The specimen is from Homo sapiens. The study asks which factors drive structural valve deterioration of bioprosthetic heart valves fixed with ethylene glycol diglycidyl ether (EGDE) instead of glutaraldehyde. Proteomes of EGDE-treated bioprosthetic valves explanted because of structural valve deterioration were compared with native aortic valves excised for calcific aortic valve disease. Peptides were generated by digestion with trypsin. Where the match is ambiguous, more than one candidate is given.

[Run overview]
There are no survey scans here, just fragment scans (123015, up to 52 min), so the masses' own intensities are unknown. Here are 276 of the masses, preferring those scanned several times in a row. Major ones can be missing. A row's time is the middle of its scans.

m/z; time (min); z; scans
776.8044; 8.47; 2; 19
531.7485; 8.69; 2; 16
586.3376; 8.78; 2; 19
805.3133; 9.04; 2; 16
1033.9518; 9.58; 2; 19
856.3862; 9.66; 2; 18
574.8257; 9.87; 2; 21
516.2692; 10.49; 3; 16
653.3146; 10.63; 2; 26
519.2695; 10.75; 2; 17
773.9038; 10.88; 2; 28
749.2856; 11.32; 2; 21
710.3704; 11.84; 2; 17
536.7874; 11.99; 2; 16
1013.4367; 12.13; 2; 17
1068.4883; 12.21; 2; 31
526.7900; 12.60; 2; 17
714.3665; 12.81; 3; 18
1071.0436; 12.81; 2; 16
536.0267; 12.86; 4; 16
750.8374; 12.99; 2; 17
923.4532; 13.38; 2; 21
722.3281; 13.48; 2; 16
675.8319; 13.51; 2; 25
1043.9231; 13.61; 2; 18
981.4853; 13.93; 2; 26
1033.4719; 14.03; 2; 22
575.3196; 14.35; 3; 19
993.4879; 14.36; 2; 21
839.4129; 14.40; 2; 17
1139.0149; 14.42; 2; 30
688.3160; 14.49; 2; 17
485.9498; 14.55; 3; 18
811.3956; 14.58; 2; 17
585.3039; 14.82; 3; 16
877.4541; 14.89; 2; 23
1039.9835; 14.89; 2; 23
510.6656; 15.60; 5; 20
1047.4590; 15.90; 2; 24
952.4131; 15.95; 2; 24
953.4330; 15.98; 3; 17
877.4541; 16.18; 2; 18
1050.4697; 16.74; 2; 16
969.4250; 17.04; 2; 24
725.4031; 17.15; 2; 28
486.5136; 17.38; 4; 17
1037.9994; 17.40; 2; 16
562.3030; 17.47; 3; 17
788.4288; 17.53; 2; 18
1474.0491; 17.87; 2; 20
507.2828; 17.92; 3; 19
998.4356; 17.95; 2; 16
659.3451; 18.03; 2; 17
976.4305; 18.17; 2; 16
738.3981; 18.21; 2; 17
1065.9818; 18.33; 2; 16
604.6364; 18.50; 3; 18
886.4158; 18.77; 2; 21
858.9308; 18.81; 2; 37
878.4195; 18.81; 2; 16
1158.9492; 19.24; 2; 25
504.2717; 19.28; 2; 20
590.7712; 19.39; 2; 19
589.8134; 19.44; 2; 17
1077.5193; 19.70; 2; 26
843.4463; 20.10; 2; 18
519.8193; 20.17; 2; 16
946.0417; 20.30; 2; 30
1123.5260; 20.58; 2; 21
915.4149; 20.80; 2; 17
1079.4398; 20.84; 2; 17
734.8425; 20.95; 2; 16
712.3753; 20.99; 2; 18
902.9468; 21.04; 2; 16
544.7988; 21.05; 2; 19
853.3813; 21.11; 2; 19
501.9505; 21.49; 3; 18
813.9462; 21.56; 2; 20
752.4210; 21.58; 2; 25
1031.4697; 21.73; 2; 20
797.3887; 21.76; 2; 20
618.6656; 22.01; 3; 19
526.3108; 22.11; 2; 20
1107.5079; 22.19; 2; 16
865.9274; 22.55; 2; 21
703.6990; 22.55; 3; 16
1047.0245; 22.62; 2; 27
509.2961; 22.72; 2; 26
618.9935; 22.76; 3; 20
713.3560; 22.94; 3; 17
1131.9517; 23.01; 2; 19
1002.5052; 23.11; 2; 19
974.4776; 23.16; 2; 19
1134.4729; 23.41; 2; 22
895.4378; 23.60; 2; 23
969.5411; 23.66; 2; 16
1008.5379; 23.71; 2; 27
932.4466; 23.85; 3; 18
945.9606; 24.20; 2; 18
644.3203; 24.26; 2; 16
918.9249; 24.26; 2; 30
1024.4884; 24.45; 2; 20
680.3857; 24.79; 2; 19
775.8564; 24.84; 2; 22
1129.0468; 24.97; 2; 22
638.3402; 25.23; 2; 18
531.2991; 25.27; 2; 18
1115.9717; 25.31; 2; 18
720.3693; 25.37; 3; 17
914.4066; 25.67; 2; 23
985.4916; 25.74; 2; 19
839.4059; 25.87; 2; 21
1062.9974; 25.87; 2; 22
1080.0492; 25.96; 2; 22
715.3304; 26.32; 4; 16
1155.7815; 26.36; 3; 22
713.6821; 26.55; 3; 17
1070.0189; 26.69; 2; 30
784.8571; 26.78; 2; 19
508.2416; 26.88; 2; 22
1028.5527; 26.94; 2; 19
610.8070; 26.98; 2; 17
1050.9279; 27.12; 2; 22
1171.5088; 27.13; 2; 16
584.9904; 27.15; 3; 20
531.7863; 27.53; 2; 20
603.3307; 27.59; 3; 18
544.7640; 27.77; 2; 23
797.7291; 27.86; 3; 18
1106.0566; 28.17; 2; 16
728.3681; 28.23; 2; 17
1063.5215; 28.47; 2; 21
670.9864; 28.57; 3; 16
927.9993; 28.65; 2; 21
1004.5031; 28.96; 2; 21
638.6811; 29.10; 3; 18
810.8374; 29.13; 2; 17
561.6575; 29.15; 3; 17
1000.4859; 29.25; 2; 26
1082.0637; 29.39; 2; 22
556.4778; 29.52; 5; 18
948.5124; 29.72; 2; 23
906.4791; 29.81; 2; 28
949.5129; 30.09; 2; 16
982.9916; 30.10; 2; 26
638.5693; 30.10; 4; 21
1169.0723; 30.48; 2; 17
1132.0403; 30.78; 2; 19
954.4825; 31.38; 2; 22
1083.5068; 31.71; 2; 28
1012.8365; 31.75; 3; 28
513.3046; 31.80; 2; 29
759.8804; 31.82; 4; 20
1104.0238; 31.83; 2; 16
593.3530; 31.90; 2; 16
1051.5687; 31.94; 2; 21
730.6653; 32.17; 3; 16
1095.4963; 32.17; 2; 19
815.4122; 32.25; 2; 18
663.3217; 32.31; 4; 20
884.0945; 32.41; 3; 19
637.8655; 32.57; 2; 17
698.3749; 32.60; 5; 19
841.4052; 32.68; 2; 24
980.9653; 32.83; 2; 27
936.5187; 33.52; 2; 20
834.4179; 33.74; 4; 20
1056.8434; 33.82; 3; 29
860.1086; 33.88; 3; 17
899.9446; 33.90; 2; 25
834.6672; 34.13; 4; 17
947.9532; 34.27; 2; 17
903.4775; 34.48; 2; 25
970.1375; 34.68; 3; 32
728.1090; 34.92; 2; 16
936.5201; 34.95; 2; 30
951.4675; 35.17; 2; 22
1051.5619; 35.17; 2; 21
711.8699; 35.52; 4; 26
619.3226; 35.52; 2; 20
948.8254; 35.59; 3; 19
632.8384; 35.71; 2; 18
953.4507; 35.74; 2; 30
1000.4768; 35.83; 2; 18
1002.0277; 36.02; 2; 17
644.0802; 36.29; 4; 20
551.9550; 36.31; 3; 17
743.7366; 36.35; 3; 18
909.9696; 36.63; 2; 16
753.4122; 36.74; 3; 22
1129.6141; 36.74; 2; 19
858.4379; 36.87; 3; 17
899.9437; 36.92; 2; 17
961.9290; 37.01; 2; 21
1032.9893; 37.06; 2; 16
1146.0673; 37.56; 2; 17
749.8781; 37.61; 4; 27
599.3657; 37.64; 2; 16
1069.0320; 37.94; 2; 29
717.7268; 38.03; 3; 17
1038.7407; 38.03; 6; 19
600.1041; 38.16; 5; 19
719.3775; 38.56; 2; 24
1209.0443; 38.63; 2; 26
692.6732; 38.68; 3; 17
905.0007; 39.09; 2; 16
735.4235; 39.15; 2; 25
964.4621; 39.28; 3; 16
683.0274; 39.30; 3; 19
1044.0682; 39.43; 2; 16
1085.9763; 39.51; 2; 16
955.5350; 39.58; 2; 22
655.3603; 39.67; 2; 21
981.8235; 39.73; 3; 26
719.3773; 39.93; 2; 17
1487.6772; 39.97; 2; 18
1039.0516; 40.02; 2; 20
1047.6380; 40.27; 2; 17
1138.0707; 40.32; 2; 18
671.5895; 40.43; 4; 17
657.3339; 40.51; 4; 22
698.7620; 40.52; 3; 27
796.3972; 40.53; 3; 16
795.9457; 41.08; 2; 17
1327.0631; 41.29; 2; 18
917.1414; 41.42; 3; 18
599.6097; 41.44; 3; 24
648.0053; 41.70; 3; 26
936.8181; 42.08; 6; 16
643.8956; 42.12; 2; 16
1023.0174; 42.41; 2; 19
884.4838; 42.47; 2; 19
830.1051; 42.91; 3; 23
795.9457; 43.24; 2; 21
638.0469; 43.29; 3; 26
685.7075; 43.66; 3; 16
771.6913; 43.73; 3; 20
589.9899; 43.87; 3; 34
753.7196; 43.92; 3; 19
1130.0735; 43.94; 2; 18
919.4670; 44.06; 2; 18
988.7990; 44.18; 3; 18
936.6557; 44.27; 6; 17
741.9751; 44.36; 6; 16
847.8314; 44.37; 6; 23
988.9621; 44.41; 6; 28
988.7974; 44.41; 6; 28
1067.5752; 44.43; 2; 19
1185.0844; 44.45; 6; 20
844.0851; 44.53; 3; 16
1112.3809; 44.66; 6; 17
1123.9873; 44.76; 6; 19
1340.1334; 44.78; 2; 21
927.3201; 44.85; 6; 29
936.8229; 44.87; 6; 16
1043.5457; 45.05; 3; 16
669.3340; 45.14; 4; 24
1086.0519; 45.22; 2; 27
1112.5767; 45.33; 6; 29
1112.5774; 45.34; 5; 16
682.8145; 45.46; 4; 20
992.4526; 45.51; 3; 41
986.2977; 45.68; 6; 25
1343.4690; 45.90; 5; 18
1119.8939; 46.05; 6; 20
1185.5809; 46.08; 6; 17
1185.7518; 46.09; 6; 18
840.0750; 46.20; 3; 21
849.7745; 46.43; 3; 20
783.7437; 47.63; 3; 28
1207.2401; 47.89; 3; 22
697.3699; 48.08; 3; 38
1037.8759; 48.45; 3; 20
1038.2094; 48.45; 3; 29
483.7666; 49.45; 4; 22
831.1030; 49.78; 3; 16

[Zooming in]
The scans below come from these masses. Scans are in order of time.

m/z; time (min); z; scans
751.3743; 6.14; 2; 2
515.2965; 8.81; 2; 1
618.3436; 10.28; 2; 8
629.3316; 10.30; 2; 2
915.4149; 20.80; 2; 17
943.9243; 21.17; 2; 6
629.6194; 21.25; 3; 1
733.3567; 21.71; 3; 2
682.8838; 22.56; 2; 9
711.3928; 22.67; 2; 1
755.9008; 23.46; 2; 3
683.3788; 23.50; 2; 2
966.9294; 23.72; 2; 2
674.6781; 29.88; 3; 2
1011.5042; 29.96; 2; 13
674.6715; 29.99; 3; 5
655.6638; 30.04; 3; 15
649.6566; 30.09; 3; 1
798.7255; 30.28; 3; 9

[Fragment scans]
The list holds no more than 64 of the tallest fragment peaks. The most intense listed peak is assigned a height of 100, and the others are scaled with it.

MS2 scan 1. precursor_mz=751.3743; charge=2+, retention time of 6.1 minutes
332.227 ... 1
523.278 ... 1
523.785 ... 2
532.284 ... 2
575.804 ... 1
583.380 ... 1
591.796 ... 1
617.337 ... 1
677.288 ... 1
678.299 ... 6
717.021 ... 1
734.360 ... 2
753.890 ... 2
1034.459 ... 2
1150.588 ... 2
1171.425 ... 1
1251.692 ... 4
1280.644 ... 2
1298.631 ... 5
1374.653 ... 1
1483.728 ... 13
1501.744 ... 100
Fragment ions: [(332.227, "y(3) +KGK"), (532.284, "y(9)++"), (1150.588, "y(10) +S"), (575.804, "y(10)++"), (677.288, "b(6)"), (1298.631, "b(11)"), (523.278, "y(9)-H2O++"), (1501.744, "p")]
Candidate: SYTSHTNEIHKGK
Estimated probability: 90%

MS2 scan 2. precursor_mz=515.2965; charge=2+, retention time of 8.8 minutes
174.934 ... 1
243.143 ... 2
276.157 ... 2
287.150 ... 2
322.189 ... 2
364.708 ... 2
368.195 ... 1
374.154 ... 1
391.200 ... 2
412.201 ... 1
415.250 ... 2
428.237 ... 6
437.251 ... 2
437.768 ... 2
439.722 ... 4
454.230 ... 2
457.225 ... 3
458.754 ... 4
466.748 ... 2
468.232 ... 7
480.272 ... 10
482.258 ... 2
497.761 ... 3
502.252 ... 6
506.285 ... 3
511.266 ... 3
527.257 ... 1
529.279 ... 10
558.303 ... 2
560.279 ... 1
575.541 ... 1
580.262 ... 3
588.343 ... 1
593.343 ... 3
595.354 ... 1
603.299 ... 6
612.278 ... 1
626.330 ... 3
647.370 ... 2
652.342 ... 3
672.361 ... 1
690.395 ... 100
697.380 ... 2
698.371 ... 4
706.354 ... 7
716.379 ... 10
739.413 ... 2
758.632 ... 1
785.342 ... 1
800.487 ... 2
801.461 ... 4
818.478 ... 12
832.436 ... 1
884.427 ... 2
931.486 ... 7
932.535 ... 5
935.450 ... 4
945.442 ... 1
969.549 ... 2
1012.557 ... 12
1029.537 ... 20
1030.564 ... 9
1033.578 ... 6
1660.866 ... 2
Fragment ions: [(690.395, "y(6)"), (818.478, "y(7) +K"), (932.535, "y(8) +N"), (437.251, "b(4)"), (593.343, "b(6) +GV"), (428.237, "b(8)++ +YV"), (801.461, "y(7)-NH3"), (322.189, "b(3)-H2O"), (506.285, "p-H2O++")]
Candidate: PNKPGVYVR
Estimated probability: 99%

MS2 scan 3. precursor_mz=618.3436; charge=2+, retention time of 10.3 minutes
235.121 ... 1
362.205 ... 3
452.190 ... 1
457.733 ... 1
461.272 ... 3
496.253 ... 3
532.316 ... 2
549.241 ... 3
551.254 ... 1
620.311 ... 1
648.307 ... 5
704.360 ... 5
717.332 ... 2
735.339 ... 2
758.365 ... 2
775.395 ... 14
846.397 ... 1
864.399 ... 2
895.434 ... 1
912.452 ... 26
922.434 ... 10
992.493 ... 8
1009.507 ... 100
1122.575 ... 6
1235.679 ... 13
Fragment ions: [(362.205, "y(3) +SQK"), (461.272, "y(4) +V"), (704.360, "y(6) +NE"), (912.452, "y(8) +HA"), (1009.507, "y(9) +P"), (1122.575, "y(10) +L"), (532.316, "b(5)"), (775.395, "b(7) +NE"), (758.365, "y(7)-NH3"), (895.434, "y(8)-NH3"), (992.493, "y(9)-NH3"), (496.253, "y(9)-H2O++"), (1235.679, "p"), (235.121, "PH internal"), (452.190, "HANE internal"), (549.241, "PHANE internal"), (648.307, "PHANEV internal")]
Candidate: LLPHANEVSQK
Estimated probability: 99%

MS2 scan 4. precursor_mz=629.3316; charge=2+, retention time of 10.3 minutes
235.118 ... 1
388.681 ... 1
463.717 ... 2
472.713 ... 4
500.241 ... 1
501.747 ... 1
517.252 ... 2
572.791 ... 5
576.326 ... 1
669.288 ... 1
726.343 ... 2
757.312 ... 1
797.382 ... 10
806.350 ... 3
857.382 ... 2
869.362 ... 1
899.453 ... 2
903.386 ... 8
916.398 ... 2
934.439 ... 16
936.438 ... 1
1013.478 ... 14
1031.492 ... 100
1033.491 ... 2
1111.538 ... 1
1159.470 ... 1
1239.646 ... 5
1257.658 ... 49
Compared with scan 3, the neutral mass is about 21.98 Da heavier. Moved by the same mass: scan 3's y(6) to 726.343, y(8) to 934.439, y(9) to 1031.492.
Fragment ions: [(726.343, "y(6)"), (934.439, "y(8) +HA"), (1031.492, "y(9) +P"), (572.791, "y(10)++ +L"), (1013.478, "y(9)-H2O"), (1257.658, "p"), (235.118, "PH internal")]
Candidate: LLPHANEVSQK with a sodium ion in place of a proton (+21.982 Da) (unlocalised)
Estimated probability: 90%

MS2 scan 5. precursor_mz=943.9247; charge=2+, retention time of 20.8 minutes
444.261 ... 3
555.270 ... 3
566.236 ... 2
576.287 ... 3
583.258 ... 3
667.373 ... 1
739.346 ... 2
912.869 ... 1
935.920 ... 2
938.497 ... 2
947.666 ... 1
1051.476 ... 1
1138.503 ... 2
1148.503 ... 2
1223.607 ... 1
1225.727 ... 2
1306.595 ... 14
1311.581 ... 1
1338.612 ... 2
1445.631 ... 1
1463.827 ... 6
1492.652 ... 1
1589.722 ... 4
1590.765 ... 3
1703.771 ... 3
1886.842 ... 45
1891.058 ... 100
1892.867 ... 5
Fragment ions: [(576.287, "y(5)"), (739.346, "y(6) +Y"), (1223.607, "y(10)"), (1338.612, "y(11) +D"), (1148.503, "b(9)"), (1311.581, "b(10) +Y"), (566.236, "b(9)-NH3++"), (1492.652, "b(12)-NH3"), (1886.842, "p")]
Candidate: TTC[+57.0215]WDGK[+57.0215]LEYPTC[+57.0215]AK
Estimated probability: 25%
Other possibilities: TTC[+57.0215]WDGKLE[+57.0215]YPTC[+57.0215]AK 10%
Positional isomers that this scan does not fully resolve.

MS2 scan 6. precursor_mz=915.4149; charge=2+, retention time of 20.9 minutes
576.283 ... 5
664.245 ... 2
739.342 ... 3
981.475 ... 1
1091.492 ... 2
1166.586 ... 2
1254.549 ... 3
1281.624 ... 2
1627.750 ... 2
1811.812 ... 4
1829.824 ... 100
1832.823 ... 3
Fragment ions: [(576.283, "y(5)"), (739.342, "y(6) +Y"), (981.475, "y(8) +LE"), (1166.586, "y(10) +GK"), (1281.624, "y(11) +D"), (1627.750, "y(13) +C[+57.0215]W"), (664.245, "b(5)"), (1091.492, "b(9)"), (1254.549, "b(10) +Y"), (1829.824, "p")]
Candidate: TTC[+57.0215]WDGKLEYPTC[+57.0215]AK
Estimated probability: 90%

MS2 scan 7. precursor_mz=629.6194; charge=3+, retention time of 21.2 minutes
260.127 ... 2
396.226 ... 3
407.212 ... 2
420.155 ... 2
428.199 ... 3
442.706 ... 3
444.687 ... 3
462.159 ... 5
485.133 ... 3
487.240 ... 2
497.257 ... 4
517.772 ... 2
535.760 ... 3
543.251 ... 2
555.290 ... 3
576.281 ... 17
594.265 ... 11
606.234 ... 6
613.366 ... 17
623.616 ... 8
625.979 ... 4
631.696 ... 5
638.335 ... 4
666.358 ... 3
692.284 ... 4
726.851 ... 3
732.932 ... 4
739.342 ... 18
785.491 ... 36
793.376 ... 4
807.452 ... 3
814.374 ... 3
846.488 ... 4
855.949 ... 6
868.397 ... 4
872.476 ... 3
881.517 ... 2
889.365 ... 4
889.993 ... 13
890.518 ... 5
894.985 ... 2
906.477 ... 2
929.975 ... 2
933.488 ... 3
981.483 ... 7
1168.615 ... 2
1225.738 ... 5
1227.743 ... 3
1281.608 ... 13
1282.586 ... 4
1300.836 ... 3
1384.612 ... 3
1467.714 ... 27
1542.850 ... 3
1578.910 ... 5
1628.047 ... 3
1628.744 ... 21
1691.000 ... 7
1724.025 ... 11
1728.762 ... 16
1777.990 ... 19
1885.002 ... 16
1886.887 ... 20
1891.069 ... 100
Against scan 6, the neutral mass is about 57.02 Da heavier. The peaks in common include that scan's y(5), y(6), y(8) and y(11).
Fragment ions: [(576.281, "y(5)"), (739.342, "y(6) +Y"), (868.397, "y(7) +E"), (981.483, "y(8) +L"), (555.290, "y(9)++ +K"), (1281.608, "y(11) +DG"), (1467.714, "y(12) +W"), (814.374, "y(13)++ +C[+57.0215]"), (543.251, "y(13)+++"), (1728.762, "y(14) +T"), (260.127, "b(2) +[+57.0215]-TT"), (420.155, "b(3) +C[+57.0215]"), (606.234, "b(4) +W"), (889.365, "b(7)-NH3"), (444.687, "b(7)-H2O++"), (623.616, "p-H2O+++")]
Candidate: [+57.0215]-TTC[+57.0215]WDGKLEYPTC[+57.0215]AK
Estimated probability: 85%

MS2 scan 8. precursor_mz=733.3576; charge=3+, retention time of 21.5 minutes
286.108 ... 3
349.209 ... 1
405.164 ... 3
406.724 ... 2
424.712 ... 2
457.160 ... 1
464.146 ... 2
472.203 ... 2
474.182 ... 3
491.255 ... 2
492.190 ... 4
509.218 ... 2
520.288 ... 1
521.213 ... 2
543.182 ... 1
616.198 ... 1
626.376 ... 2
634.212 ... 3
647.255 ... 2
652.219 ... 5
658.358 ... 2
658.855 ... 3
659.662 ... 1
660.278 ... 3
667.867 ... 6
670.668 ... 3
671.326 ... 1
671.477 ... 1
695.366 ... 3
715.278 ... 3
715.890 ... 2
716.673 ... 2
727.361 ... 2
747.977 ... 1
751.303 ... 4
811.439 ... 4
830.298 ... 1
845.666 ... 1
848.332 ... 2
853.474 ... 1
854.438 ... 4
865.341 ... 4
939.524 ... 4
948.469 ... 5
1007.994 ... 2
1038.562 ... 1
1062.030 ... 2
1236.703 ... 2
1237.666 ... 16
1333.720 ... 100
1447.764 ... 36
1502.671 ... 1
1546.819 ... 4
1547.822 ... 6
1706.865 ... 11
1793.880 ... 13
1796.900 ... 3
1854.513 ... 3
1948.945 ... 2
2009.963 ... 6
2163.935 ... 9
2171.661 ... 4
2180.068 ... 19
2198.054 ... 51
Fragment ions: -
Candidate: no reliable match

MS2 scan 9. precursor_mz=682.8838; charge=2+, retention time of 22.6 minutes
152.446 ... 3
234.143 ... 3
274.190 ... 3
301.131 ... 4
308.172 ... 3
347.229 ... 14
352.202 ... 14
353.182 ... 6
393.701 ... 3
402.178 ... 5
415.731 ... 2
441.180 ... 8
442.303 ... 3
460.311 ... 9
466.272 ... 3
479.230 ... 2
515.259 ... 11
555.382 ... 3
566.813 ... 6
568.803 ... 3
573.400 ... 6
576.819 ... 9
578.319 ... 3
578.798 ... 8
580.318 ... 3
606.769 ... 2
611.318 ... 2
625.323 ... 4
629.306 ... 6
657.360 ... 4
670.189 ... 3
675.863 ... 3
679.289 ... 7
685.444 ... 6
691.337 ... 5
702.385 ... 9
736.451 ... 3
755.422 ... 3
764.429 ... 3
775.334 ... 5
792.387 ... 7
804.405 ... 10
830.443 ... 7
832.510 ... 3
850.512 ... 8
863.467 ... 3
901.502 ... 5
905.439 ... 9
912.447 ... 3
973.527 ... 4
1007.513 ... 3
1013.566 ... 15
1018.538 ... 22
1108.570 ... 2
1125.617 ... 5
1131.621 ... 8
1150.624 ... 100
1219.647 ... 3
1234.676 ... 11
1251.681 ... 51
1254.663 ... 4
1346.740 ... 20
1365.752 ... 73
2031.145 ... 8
Fragment ions: [(234.143, "y(2) +SK"), (347.229, "y(3) +L"), (460.311, "y(4) +I"), (573.400, "y(5) +L"), (736.451, "y(6) +Y"), (850.512, "y(7) +N"), (1013.566, "y(8) +Y"), (1150.624, "y(9) +H"), (1251.681, "y(10) +T"), (352.202, "b(3) +ITH"), (515.259, "b(4) +Y"), (629.306, "b(5) +N"), (905.439, "b(7) +YL"), (1018.538, "b(8) +I"), (1131.621, "b(9) +L"), (442.303, "y(4)-H2O"), (555.382, "y(5)-H2O"), (566.813, "y(9)-H2O++"), (775.334, "b(6)-NH3"), (301.131, "HY internal"), (402.178, "THY internal"), (441.180, "YNY internal")]
Candidate: ITHYNYLILSK
Estimated probability: 99%

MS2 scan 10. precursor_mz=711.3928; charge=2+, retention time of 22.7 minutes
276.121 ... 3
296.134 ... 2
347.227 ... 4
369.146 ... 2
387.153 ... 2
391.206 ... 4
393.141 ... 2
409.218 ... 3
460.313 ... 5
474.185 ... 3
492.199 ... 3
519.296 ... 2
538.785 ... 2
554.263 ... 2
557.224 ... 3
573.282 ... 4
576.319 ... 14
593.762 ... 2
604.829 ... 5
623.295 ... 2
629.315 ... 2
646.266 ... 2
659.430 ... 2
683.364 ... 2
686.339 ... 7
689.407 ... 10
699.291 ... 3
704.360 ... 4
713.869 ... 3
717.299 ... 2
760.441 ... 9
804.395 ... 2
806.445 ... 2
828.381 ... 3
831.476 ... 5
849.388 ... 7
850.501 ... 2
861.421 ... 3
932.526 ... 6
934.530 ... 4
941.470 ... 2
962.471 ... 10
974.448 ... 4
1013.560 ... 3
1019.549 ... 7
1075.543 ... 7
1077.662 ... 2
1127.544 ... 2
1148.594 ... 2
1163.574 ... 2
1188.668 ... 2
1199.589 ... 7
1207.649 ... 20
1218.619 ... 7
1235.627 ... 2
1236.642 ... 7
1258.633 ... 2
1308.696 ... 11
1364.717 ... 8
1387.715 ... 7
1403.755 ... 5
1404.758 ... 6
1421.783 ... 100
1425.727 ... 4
Against scan 9, this peptide measures about 57.02 Da heavier. Shared peaks include scan 9's y(3), y(4), y(7) and y(8). Shifted by that mass: scan 9's b(3) to 409.218, b(7) to 962.471, b(8) to 1075.543, y(9) to 1207.649, y(10) to 1308.696.
Fragment ions: [(347.227, "y(3) +LSK"), (460.313, "y(4) +I"), (850.501, "y(7) +NYL"), (1013.560, "y(8) +Y"), (1207.649, "y(9) +H[+57.0215]"), (1308.696, "y(10) +T"), (409.218, "b(3) +ITH[+57.0215]"), (849.388, "b(6) +YNY"), (962.471, "b(7) +L"), (1075.543, "b(8) +I"), (391.206, "b(3)-H2O"), (554.263, "b(4)-H2O"), (1258.633, "b(10)-NH3"), (1421.783, "p")]
Candidate: ITH[+57.0215]YNYLILSK
Estimated probability: 90%

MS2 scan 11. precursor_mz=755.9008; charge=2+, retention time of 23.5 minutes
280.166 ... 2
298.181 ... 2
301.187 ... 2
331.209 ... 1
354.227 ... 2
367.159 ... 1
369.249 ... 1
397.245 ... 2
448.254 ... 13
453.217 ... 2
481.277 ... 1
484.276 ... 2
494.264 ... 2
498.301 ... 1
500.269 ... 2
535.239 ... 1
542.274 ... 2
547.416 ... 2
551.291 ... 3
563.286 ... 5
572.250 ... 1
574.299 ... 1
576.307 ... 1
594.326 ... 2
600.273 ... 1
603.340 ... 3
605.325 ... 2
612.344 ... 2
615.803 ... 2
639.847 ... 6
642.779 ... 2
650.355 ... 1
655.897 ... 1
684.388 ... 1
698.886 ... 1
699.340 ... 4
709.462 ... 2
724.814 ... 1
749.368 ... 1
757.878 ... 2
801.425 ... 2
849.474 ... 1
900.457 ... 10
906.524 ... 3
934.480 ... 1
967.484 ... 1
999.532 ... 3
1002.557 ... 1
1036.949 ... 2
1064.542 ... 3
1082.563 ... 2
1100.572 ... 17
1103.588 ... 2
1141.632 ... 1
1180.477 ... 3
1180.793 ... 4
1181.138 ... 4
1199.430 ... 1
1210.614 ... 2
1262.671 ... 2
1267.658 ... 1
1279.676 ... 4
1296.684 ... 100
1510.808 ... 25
Fragment ions: [(301.187, "y(3) +PGK"), (448.254, "y(4) +F"), (563.286, "y(5) +D"), (900.457, "y(8) +TVH"), (999.532, "y(9) +V"), (500.269, "y(9)++"), (1100.572, "y(10) +T"), (1296.684, "y(12) +PV"), (1210.614, "b(11)"), (1082.563, "y(10)-H2O"), (542.274, "y(10)-NH3++"), (1279.676, "y(12)-NH3"), (639.847, "y(12)-H2O++"), (494.264, "b(5)-H2O"), (397.245, "VPVT internal")]
Candidate: DVPVTVTVHDFPGK
Estimated probability: 99%

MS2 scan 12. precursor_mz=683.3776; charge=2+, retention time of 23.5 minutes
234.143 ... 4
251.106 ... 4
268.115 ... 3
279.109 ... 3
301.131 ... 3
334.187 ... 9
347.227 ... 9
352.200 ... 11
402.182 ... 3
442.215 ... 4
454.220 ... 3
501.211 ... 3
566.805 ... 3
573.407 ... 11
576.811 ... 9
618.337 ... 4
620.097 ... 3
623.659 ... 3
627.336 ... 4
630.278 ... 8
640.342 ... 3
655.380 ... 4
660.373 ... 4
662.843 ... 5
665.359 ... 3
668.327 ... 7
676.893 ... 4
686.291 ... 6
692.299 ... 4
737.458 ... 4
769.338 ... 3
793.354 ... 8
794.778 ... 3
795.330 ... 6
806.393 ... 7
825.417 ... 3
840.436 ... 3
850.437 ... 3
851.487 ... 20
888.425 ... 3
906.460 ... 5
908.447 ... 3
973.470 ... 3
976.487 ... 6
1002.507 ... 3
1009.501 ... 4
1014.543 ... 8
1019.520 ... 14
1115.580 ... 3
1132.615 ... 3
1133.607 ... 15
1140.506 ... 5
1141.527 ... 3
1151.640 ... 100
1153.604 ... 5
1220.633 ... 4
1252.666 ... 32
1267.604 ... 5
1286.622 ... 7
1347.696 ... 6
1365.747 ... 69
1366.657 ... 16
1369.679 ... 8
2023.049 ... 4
Against scan 9, the neutral mass is about 0.99 Da heavier. Shared peaks include that scan's b(3), y(2), y(3) and y(5). Moved by the same mass: that scan's b(8) to 1019.520, b(9) to 1132.615, y(7) to 851.487, y(8) to 1014.543, y(10) to 1252.666.
Fragment ions: [(234.143, "y(2) +SK"), (347.227, "y(3) +L"), (573.407, "y(5) +LI"), (851.487, "y(7) +N[+0.9840]Y"), (1014.543, "y(8) +Y"), (1252.666, "y(10) +TH"), (352.200, "b(3) +ITH"), (630.278, "b(5) +YN[+0.9840]"), (793.354, "b(6) +Y"), (1019.520, "b(8) +LI"), (1132.615, "b(9) +L"), (566.805, "b(9)++"), (1133.607, "y(9)-H2O"), (334.187, "b(3)-H2O"), (888.425, "b(7)-H2O"), (1002.507, "b(8)-NH3"), (1115.580, "b(9)-NH3"), (1365.747, "p")]
Candidate: ITHYN[+0.9840]YLILSK
Estimated probability: 99%

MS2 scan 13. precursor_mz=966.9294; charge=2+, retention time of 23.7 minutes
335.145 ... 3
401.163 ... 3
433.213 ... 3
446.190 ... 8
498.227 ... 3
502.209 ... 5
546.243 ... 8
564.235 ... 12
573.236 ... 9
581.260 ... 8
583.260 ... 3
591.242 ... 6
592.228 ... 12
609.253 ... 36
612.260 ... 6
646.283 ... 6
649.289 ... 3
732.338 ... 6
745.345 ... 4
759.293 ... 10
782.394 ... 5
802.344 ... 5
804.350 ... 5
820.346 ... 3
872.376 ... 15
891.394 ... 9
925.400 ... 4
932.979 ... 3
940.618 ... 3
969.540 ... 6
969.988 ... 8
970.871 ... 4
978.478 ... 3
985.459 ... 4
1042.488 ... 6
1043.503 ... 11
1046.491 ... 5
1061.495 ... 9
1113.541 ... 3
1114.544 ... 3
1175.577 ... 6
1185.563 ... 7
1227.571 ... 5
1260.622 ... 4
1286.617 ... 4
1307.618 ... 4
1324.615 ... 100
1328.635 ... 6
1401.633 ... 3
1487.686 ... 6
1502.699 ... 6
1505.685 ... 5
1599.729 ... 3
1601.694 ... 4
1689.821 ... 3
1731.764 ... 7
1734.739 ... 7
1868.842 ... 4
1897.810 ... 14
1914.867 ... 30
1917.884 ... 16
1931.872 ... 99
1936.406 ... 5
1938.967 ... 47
Fragment ions: [(335.145, "y(2) +C[+57.0215]R"), (612.260, "y(4) +NY"), (759.293, "y(5) +M[+15.9949]"), (872.376, "y(6) +I"), (985.459, "y(7) +L"), (1042.488, "y(8) +G"), (1227.571, "y(10) +NA"), (1324.615, "y(11) +P"), (1487.686, "y(12) +Y"), (1601.694, "y(13) +N"), (446.190, "b(4)"), (609.253, "b(5) +Y"), (820.346, "b(7) +PN"), (891.394, "b(8) +A"), (1061.495, "b(10) +GL"), (1260.622, "y(11)-CH4SO"), (591.242, "b(5)-H2O"), (592.228, "b(5)-NH3"), (802.344, "b(7)-H2O"), (581.260, "a(5)")]
Candidate: TTENYPNAGLIM[+15.9949]NYC[+57.0215]R
Estimated probability: 99%

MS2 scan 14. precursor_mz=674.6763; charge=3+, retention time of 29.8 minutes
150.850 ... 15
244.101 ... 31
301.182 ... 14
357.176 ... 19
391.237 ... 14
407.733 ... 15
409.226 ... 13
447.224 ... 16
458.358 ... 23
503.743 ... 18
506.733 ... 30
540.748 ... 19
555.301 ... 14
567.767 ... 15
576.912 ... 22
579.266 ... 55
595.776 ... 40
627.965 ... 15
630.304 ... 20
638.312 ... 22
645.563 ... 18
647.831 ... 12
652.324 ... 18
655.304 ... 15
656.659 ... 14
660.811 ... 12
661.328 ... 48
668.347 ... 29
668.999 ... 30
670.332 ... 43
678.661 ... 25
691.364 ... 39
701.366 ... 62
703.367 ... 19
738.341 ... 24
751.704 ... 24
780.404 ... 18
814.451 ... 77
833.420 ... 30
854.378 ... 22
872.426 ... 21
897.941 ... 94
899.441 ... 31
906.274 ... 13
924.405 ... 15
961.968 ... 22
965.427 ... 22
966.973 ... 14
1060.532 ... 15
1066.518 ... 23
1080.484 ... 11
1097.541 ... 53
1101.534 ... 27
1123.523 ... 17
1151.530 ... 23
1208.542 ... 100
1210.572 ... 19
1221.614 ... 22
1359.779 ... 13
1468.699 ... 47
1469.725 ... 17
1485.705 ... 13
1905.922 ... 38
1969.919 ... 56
Fragment ions: [(391.237, "y(3) +FPK"), (701.366, "y(5) +FY"), (814.451, "y(6) +I"), (407.733, "y(6)++"), (833.420, "y(13)++"), (897.941, "y(14)++ +E"), (961.968, "y(15)++ +Q"), (357.176, "b(3) +VQE"), (1080.484, "b(9)"), (540.748, "b(9)++"), (1208.542, "b(10) +Q"), (661.328, "b(11)++ +I"), (1468.699, "b(12) +F"), (1905.922, "y(15)-NH3"), (595.776, "b(10)-H2O++"), (652.324, "b(11)-H2O++"), (668.999, "p-NH3+++")]
Candidate: VQEAH[+57.0215]LTEDQIFYFPK
Estimated probability: 15%
Other possibilities: VQEAHLTED[+57.0215]QIFYFPK 15%; VQEAHLTE[+57.0215]DQIFYFPK 10%
Positional isomers that this scan does not fully resolve.

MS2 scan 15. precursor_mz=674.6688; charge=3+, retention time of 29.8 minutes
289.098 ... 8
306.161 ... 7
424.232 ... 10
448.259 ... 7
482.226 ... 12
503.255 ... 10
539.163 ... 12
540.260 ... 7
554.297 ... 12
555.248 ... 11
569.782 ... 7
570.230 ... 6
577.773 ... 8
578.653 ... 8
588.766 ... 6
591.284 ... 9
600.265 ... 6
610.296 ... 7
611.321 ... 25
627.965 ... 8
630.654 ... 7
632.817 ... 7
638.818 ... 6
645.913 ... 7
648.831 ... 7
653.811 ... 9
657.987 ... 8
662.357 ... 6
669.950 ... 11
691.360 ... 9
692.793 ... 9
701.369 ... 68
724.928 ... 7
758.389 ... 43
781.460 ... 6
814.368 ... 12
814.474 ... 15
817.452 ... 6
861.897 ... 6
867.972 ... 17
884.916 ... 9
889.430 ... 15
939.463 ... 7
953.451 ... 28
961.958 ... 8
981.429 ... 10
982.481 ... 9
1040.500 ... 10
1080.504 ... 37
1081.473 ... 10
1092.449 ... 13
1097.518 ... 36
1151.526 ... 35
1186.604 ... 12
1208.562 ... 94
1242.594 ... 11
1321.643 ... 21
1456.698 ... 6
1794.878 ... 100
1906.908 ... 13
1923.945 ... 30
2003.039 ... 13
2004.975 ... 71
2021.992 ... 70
Fragment ions: [(554.297, "y(4)"), (701.369, "y(5) +F"), (1080.504, "b(9)"), (1208.562, "b(10) +Q"), (1321.643, "b(11) +I")]
Candidate: [+57.0215]-VQEAHLTEDQIFYFPK
Estimated probability: 15%
Other possibilities: VQEAH[+57.0215]LTEDQIFYFPK 10%
Positional isomers that this scan does not fully resolve.

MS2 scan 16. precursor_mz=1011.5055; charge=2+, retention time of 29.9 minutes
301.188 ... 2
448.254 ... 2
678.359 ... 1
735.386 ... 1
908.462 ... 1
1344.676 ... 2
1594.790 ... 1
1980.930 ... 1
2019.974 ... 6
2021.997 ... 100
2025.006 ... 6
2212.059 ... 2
Fragment ions: -
Candidate: not identified

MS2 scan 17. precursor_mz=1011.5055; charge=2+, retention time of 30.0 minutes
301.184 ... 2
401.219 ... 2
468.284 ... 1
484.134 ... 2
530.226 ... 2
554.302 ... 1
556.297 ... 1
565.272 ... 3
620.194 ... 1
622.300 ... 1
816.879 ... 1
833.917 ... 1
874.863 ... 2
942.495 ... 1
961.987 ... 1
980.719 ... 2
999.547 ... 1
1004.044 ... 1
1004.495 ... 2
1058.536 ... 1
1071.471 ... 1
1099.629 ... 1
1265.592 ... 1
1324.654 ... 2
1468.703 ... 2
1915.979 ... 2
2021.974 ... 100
Fragment ions: [(554.302, "y(4)"), (942.495, "y(7) +QIF"), (961.987, "y(15)++"), (622.300, "b(5)"), (1468.703, "b(12)")]
Candidate: VQEAH[+57.0215]LTEDQIFYFPK
Estimated probability: 15%
Other possibilities: [+57.0215]-VQEAHLTEDQIFYFPK 10%; VQE[+57.0215]AHLTEDQIFYFPK 5%
Positional isomers that this scan does not fully resolve.

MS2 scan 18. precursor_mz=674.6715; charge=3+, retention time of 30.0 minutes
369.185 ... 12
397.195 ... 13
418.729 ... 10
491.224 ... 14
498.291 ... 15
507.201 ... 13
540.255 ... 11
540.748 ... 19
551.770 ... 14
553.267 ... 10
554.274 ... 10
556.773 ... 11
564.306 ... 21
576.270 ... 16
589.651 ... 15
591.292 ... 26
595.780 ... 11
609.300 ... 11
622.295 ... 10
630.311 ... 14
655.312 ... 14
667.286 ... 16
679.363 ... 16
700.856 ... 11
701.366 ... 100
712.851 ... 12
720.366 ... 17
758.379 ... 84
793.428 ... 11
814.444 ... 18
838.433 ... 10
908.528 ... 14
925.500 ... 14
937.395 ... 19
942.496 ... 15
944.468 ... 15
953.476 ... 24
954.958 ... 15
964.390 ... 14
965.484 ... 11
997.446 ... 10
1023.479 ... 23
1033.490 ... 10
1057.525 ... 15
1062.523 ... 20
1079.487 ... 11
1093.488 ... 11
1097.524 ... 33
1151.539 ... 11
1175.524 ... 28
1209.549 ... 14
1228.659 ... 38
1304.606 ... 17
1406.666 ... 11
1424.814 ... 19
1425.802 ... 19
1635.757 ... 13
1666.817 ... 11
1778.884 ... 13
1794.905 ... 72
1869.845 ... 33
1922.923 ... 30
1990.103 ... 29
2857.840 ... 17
Fragment ions: [(701.366, "y(5)"), (814.444, "y(6) +I"), (942.496, "y(7) +Q"), (1057.525, "y(8) +D"), (700.856, "y(11)++ +LTE"), (622.295, "b(5)"), (965.484, "b(8) +LTE"), (540.748, "b(9)++ +D"), (925.500, "y(7)-NH3"), (595.780, "b(10)-H2O++"), (1304.606, "b(11)-NH3")]
Candidate: [+57.0215]-VQEAHLTEDQIFYFPK
Estimated probability: 35%

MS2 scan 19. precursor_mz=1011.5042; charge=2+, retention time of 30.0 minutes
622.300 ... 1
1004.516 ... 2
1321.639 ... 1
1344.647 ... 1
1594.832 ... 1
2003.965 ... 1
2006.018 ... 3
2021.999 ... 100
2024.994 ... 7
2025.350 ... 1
Fragment ions: [(622.300, "b(5)"), (1321.639, "b(11)"), (2021.999, "p")]
Candidate: [+57.0215]-VQEAHLTEDQIFYFPK
Estimated probability: 15%
Other possibilities: VQEAHLTED[+57.0215]QIFYFPK 10%; VQEAH[+57.0215]LTEDQIFYFPK 5%; VQEAHLTE[+57.0215]DQIFYFPK 5%
Positional isomers that this scan does not fully resolve.

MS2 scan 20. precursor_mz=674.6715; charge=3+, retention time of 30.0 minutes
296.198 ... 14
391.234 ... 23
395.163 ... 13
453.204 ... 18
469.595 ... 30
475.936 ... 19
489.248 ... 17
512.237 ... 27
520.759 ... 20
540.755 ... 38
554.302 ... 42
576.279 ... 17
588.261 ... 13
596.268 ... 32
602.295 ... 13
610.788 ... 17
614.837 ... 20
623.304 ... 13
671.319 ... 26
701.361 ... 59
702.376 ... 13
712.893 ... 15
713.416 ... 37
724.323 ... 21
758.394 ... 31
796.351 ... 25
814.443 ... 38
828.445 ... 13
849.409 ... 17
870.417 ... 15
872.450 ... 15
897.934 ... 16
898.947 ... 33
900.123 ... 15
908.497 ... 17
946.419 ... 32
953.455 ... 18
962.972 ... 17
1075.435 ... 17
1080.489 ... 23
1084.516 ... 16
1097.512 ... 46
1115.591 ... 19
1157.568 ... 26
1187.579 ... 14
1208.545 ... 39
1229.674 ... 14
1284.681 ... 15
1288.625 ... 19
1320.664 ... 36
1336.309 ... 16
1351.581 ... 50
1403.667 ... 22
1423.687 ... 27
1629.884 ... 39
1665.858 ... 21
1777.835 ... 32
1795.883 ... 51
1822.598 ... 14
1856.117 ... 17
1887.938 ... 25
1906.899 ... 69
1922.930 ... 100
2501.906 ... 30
Fragment ions: [(391.234, "y(3) +FPK"), (554.302, "y(4) +Y"), (701.361, "y(5) +F"), (814.443, "y(6) +I"), (1665.858, "y(13)"), (897.934, "y(14)++ +E"), (1922.930, "y(15) +Q"), (1080.489, "b(9)"), (540.755, "b(9)++"), (1208.545, "b(10) +Q"), (1097.512, "y(8)-NH3"), (1777.835, "y(14)-NH3"), (953.455, "y(15)-NH3++"), (596.268, "b(10)-NH3++")]
Candidate: VQEAHLTED[+57.0215]QIFYFPK
Estimated probability: 25%
Other possibilities: VQEAH[+57.0215]LTEDQIFYFPK 25%; VQEAHLTE[+57.0215]DQIFYFPK 10%; VQE[+57.0215]AHLTEDQIFYFPK 5%
Positional isomers that this scan does not fully resolve.

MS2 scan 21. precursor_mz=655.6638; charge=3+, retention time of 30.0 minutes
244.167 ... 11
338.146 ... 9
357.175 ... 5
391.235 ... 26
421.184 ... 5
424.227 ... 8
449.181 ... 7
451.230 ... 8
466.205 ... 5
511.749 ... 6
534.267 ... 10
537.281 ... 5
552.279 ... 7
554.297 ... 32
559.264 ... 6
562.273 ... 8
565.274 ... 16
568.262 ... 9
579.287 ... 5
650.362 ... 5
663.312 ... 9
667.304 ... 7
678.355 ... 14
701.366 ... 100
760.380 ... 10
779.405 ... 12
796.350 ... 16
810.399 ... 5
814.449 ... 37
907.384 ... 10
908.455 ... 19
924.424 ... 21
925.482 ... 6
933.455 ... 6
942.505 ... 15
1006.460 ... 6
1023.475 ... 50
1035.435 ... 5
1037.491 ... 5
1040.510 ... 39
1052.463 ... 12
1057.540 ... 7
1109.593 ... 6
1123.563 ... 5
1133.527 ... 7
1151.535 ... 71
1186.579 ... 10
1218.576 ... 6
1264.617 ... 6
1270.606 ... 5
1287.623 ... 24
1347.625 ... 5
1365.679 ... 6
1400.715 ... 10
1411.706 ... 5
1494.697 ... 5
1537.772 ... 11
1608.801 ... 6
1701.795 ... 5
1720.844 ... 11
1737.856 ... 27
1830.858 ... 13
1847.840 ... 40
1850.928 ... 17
Fragment ions: [(244.167, "y(2) +PK"), (391.235, "y(3) +F"), (554.297, "y(4) +Y"), (701.366, "y(5) +F"), (814.449, "y(6) +I"), (942.505, "y(7) +Q"), (1057.540, "y(8) +D"), (1186.579, "y(9) +E"), (1287.623, "y(10) +T"), (1400.715, "y(11) +L"), (1537.772, "y(12) +H"), (1608.801, "y(13) +A"), (1737.856, "y(14) +E"), (933.455, "y(15)++ +Q"), (357.175, "b(3) +VQE"), (565.274, "b(5) +AH"), (678.355, "b(6) +L"), (779.405, "b(7) +T"), (908.455, "b(8) +E"), (1023.475, "b(9) +D"), (1151.535, "b(10) +Q"), (1264.617, "b(11) +I"), (1411.706, "b(12) +F"), (537.281, "y(4)-NH3"), (925.482, "y(7)-NH3"), (1040.510, "y(8)-NH3"), (1270.606, "y(10)-NH3"), (760.380, "y(12)-H2O++"), (1720.844, "y(14)-NH3"), (1006.460, "b(9)-NH3"), (1133.527, "b(10)-H2O"), (650.362, "a(6)"), (338.146, "EAH internal"), (451.230, "EAHL internal"), (466.205, "QEAH internal"), (552.279, "QIFY internal")]
Candidate: VQEAHLTEDQIFYFPK
Estimated probability: 99%

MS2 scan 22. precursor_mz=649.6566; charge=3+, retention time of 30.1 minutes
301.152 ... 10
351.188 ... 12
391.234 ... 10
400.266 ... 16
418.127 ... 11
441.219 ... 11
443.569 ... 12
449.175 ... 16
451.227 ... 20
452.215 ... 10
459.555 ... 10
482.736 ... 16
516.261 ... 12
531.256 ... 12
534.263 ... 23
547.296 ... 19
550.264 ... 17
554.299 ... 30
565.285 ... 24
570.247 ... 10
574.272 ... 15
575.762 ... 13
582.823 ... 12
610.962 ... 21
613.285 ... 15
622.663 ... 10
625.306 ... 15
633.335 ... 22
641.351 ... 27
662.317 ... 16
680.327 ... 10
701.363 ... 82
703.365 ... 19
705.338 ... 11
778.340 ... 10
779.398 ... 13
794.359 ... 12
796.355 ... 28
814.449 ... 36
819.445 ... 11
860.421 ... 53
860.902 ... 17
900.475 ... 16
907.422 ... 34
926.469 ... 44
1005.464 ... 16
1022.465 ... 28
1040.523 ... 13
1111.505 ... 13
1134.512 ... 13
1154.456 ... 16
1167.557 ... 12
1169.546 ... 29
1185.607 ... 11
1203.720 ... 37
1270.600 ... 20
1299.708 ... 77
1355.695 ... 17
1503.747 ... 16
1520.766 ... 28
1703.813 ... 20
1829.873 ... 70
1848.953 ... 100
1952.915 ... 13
Fragment ions: [(391.234, "y(3) +FPK"), (554.299, "y(4) +Y"), (701.363, "y(5) +F"), (351.188, "y(5)++"), (814.449, "y(6) +I"), (860.421, "y(14)++"), (779.398, "b(7)"), (1005.464, "b(9) +E[-18.0106]D"), (1703.813, "b(14)"), (1040.523, "y(8)-NH3"), (1829.873, "y(15)-H2O"), (451.227, "EAHL internal")]
Candidate: VQEAHLTE[-18.0106]DQIFYFPK
Estimated probability: 35%
Other possibilities: VQEAHLTED[-18.0106]QIFYFPK 30%; VQE[-18.0106]AHLTEDQIFYFPK 10%; VQEAHLT[-18.0106]EDQIFYFPK 10%
Positional isomers that this scan does not fully resolve.

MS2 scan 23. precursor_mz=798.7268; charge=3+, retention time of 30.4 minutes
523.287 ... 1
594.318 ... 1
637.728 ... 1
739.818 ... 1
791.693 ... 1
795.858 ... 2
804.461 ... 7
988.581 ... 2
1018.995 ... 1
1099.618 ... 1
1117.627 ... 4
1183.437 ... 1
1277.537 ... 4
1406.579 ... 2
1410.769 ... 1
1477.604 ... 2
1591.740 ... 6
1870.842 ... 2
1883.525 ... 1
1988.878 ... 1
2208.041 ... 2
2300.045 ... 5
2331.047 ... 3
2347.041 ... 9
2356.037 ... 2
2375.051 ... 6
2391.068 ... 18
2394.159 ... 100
Fragment ions: [(523.287, "y(4)"), (594.318, "y(5) +A"), (804.461, "y(7) +PL"), (988.581, "y(9) +AL"), (1117.627, "y(10) +E"), (1410.769, "y(13) +VGH"), (1018.995, "y(18)++"), (1277.537, "b(11)"), (1406.579, "b(12) +E"), (1477.604, "b(13) +A"), (795.858, "b(14)++ +L"), (1099.618, "y(10)-H2O"), (2394.159, "p")]
Candidate: [+43.0058]-KGETFSC[+57.0215]MVGHEALPLAFTQK
Estimated probability: 35%

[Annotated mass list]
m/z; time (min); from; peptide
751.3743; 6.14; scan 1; SYTSHTNEIHKGK
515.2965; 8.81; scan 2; PNKPGVYVR
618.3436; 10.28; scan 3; LLPHANEVSQK
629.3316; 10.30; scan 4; LLPHANEVSQK plus a sodium ion in place of a proton (+21.982 Da), site not determined
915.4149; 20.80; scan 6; TTC[+57.0215]WDGKLEYPTC[+57.0215]AK
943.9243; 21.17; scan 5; TTC[+57.0215]WDGK[+57.0215]LEYPTC[+57.0215]AK (only a guess)
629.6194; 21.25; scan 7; [+57.0215]-TTC[+57.0215]WDGKLEYPTC[+57.0215]AK
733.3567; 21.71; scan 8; unknown
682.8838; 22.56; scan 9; ITHYNYLILSK
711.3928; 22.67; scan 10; ITH[+57.0215]YNYLILSK
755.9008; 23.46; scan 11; DVPVTVTVHDFPGK
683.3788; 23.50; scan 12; ITHYN[+0.9840]YLILSK
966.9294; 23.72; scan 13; TTENYPNAGLIM[+15.9949]NYC[+57.0215]R
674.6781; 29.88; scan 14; VQEAH[+57.0215]LTEDQIFYFPK (only a guess)
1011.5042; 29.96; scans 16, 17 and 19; VQEAH[+57.0215]LTEDQIFYFPK (only a guess)
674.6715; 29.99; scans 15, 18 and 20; [+57.0215]-VQEAHLTEDQIFYFPK (only a guess)
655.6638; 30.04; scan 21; VQEAHLTEDQIFYFPK
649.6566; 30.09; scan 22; VQEAHLTE[-18.0106]DQIFYFPK (site uncertain)
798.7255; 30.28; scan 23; [+43.0058]-KGETFSC[+57.0215]MVGHEALPLAFTQK (only a guess)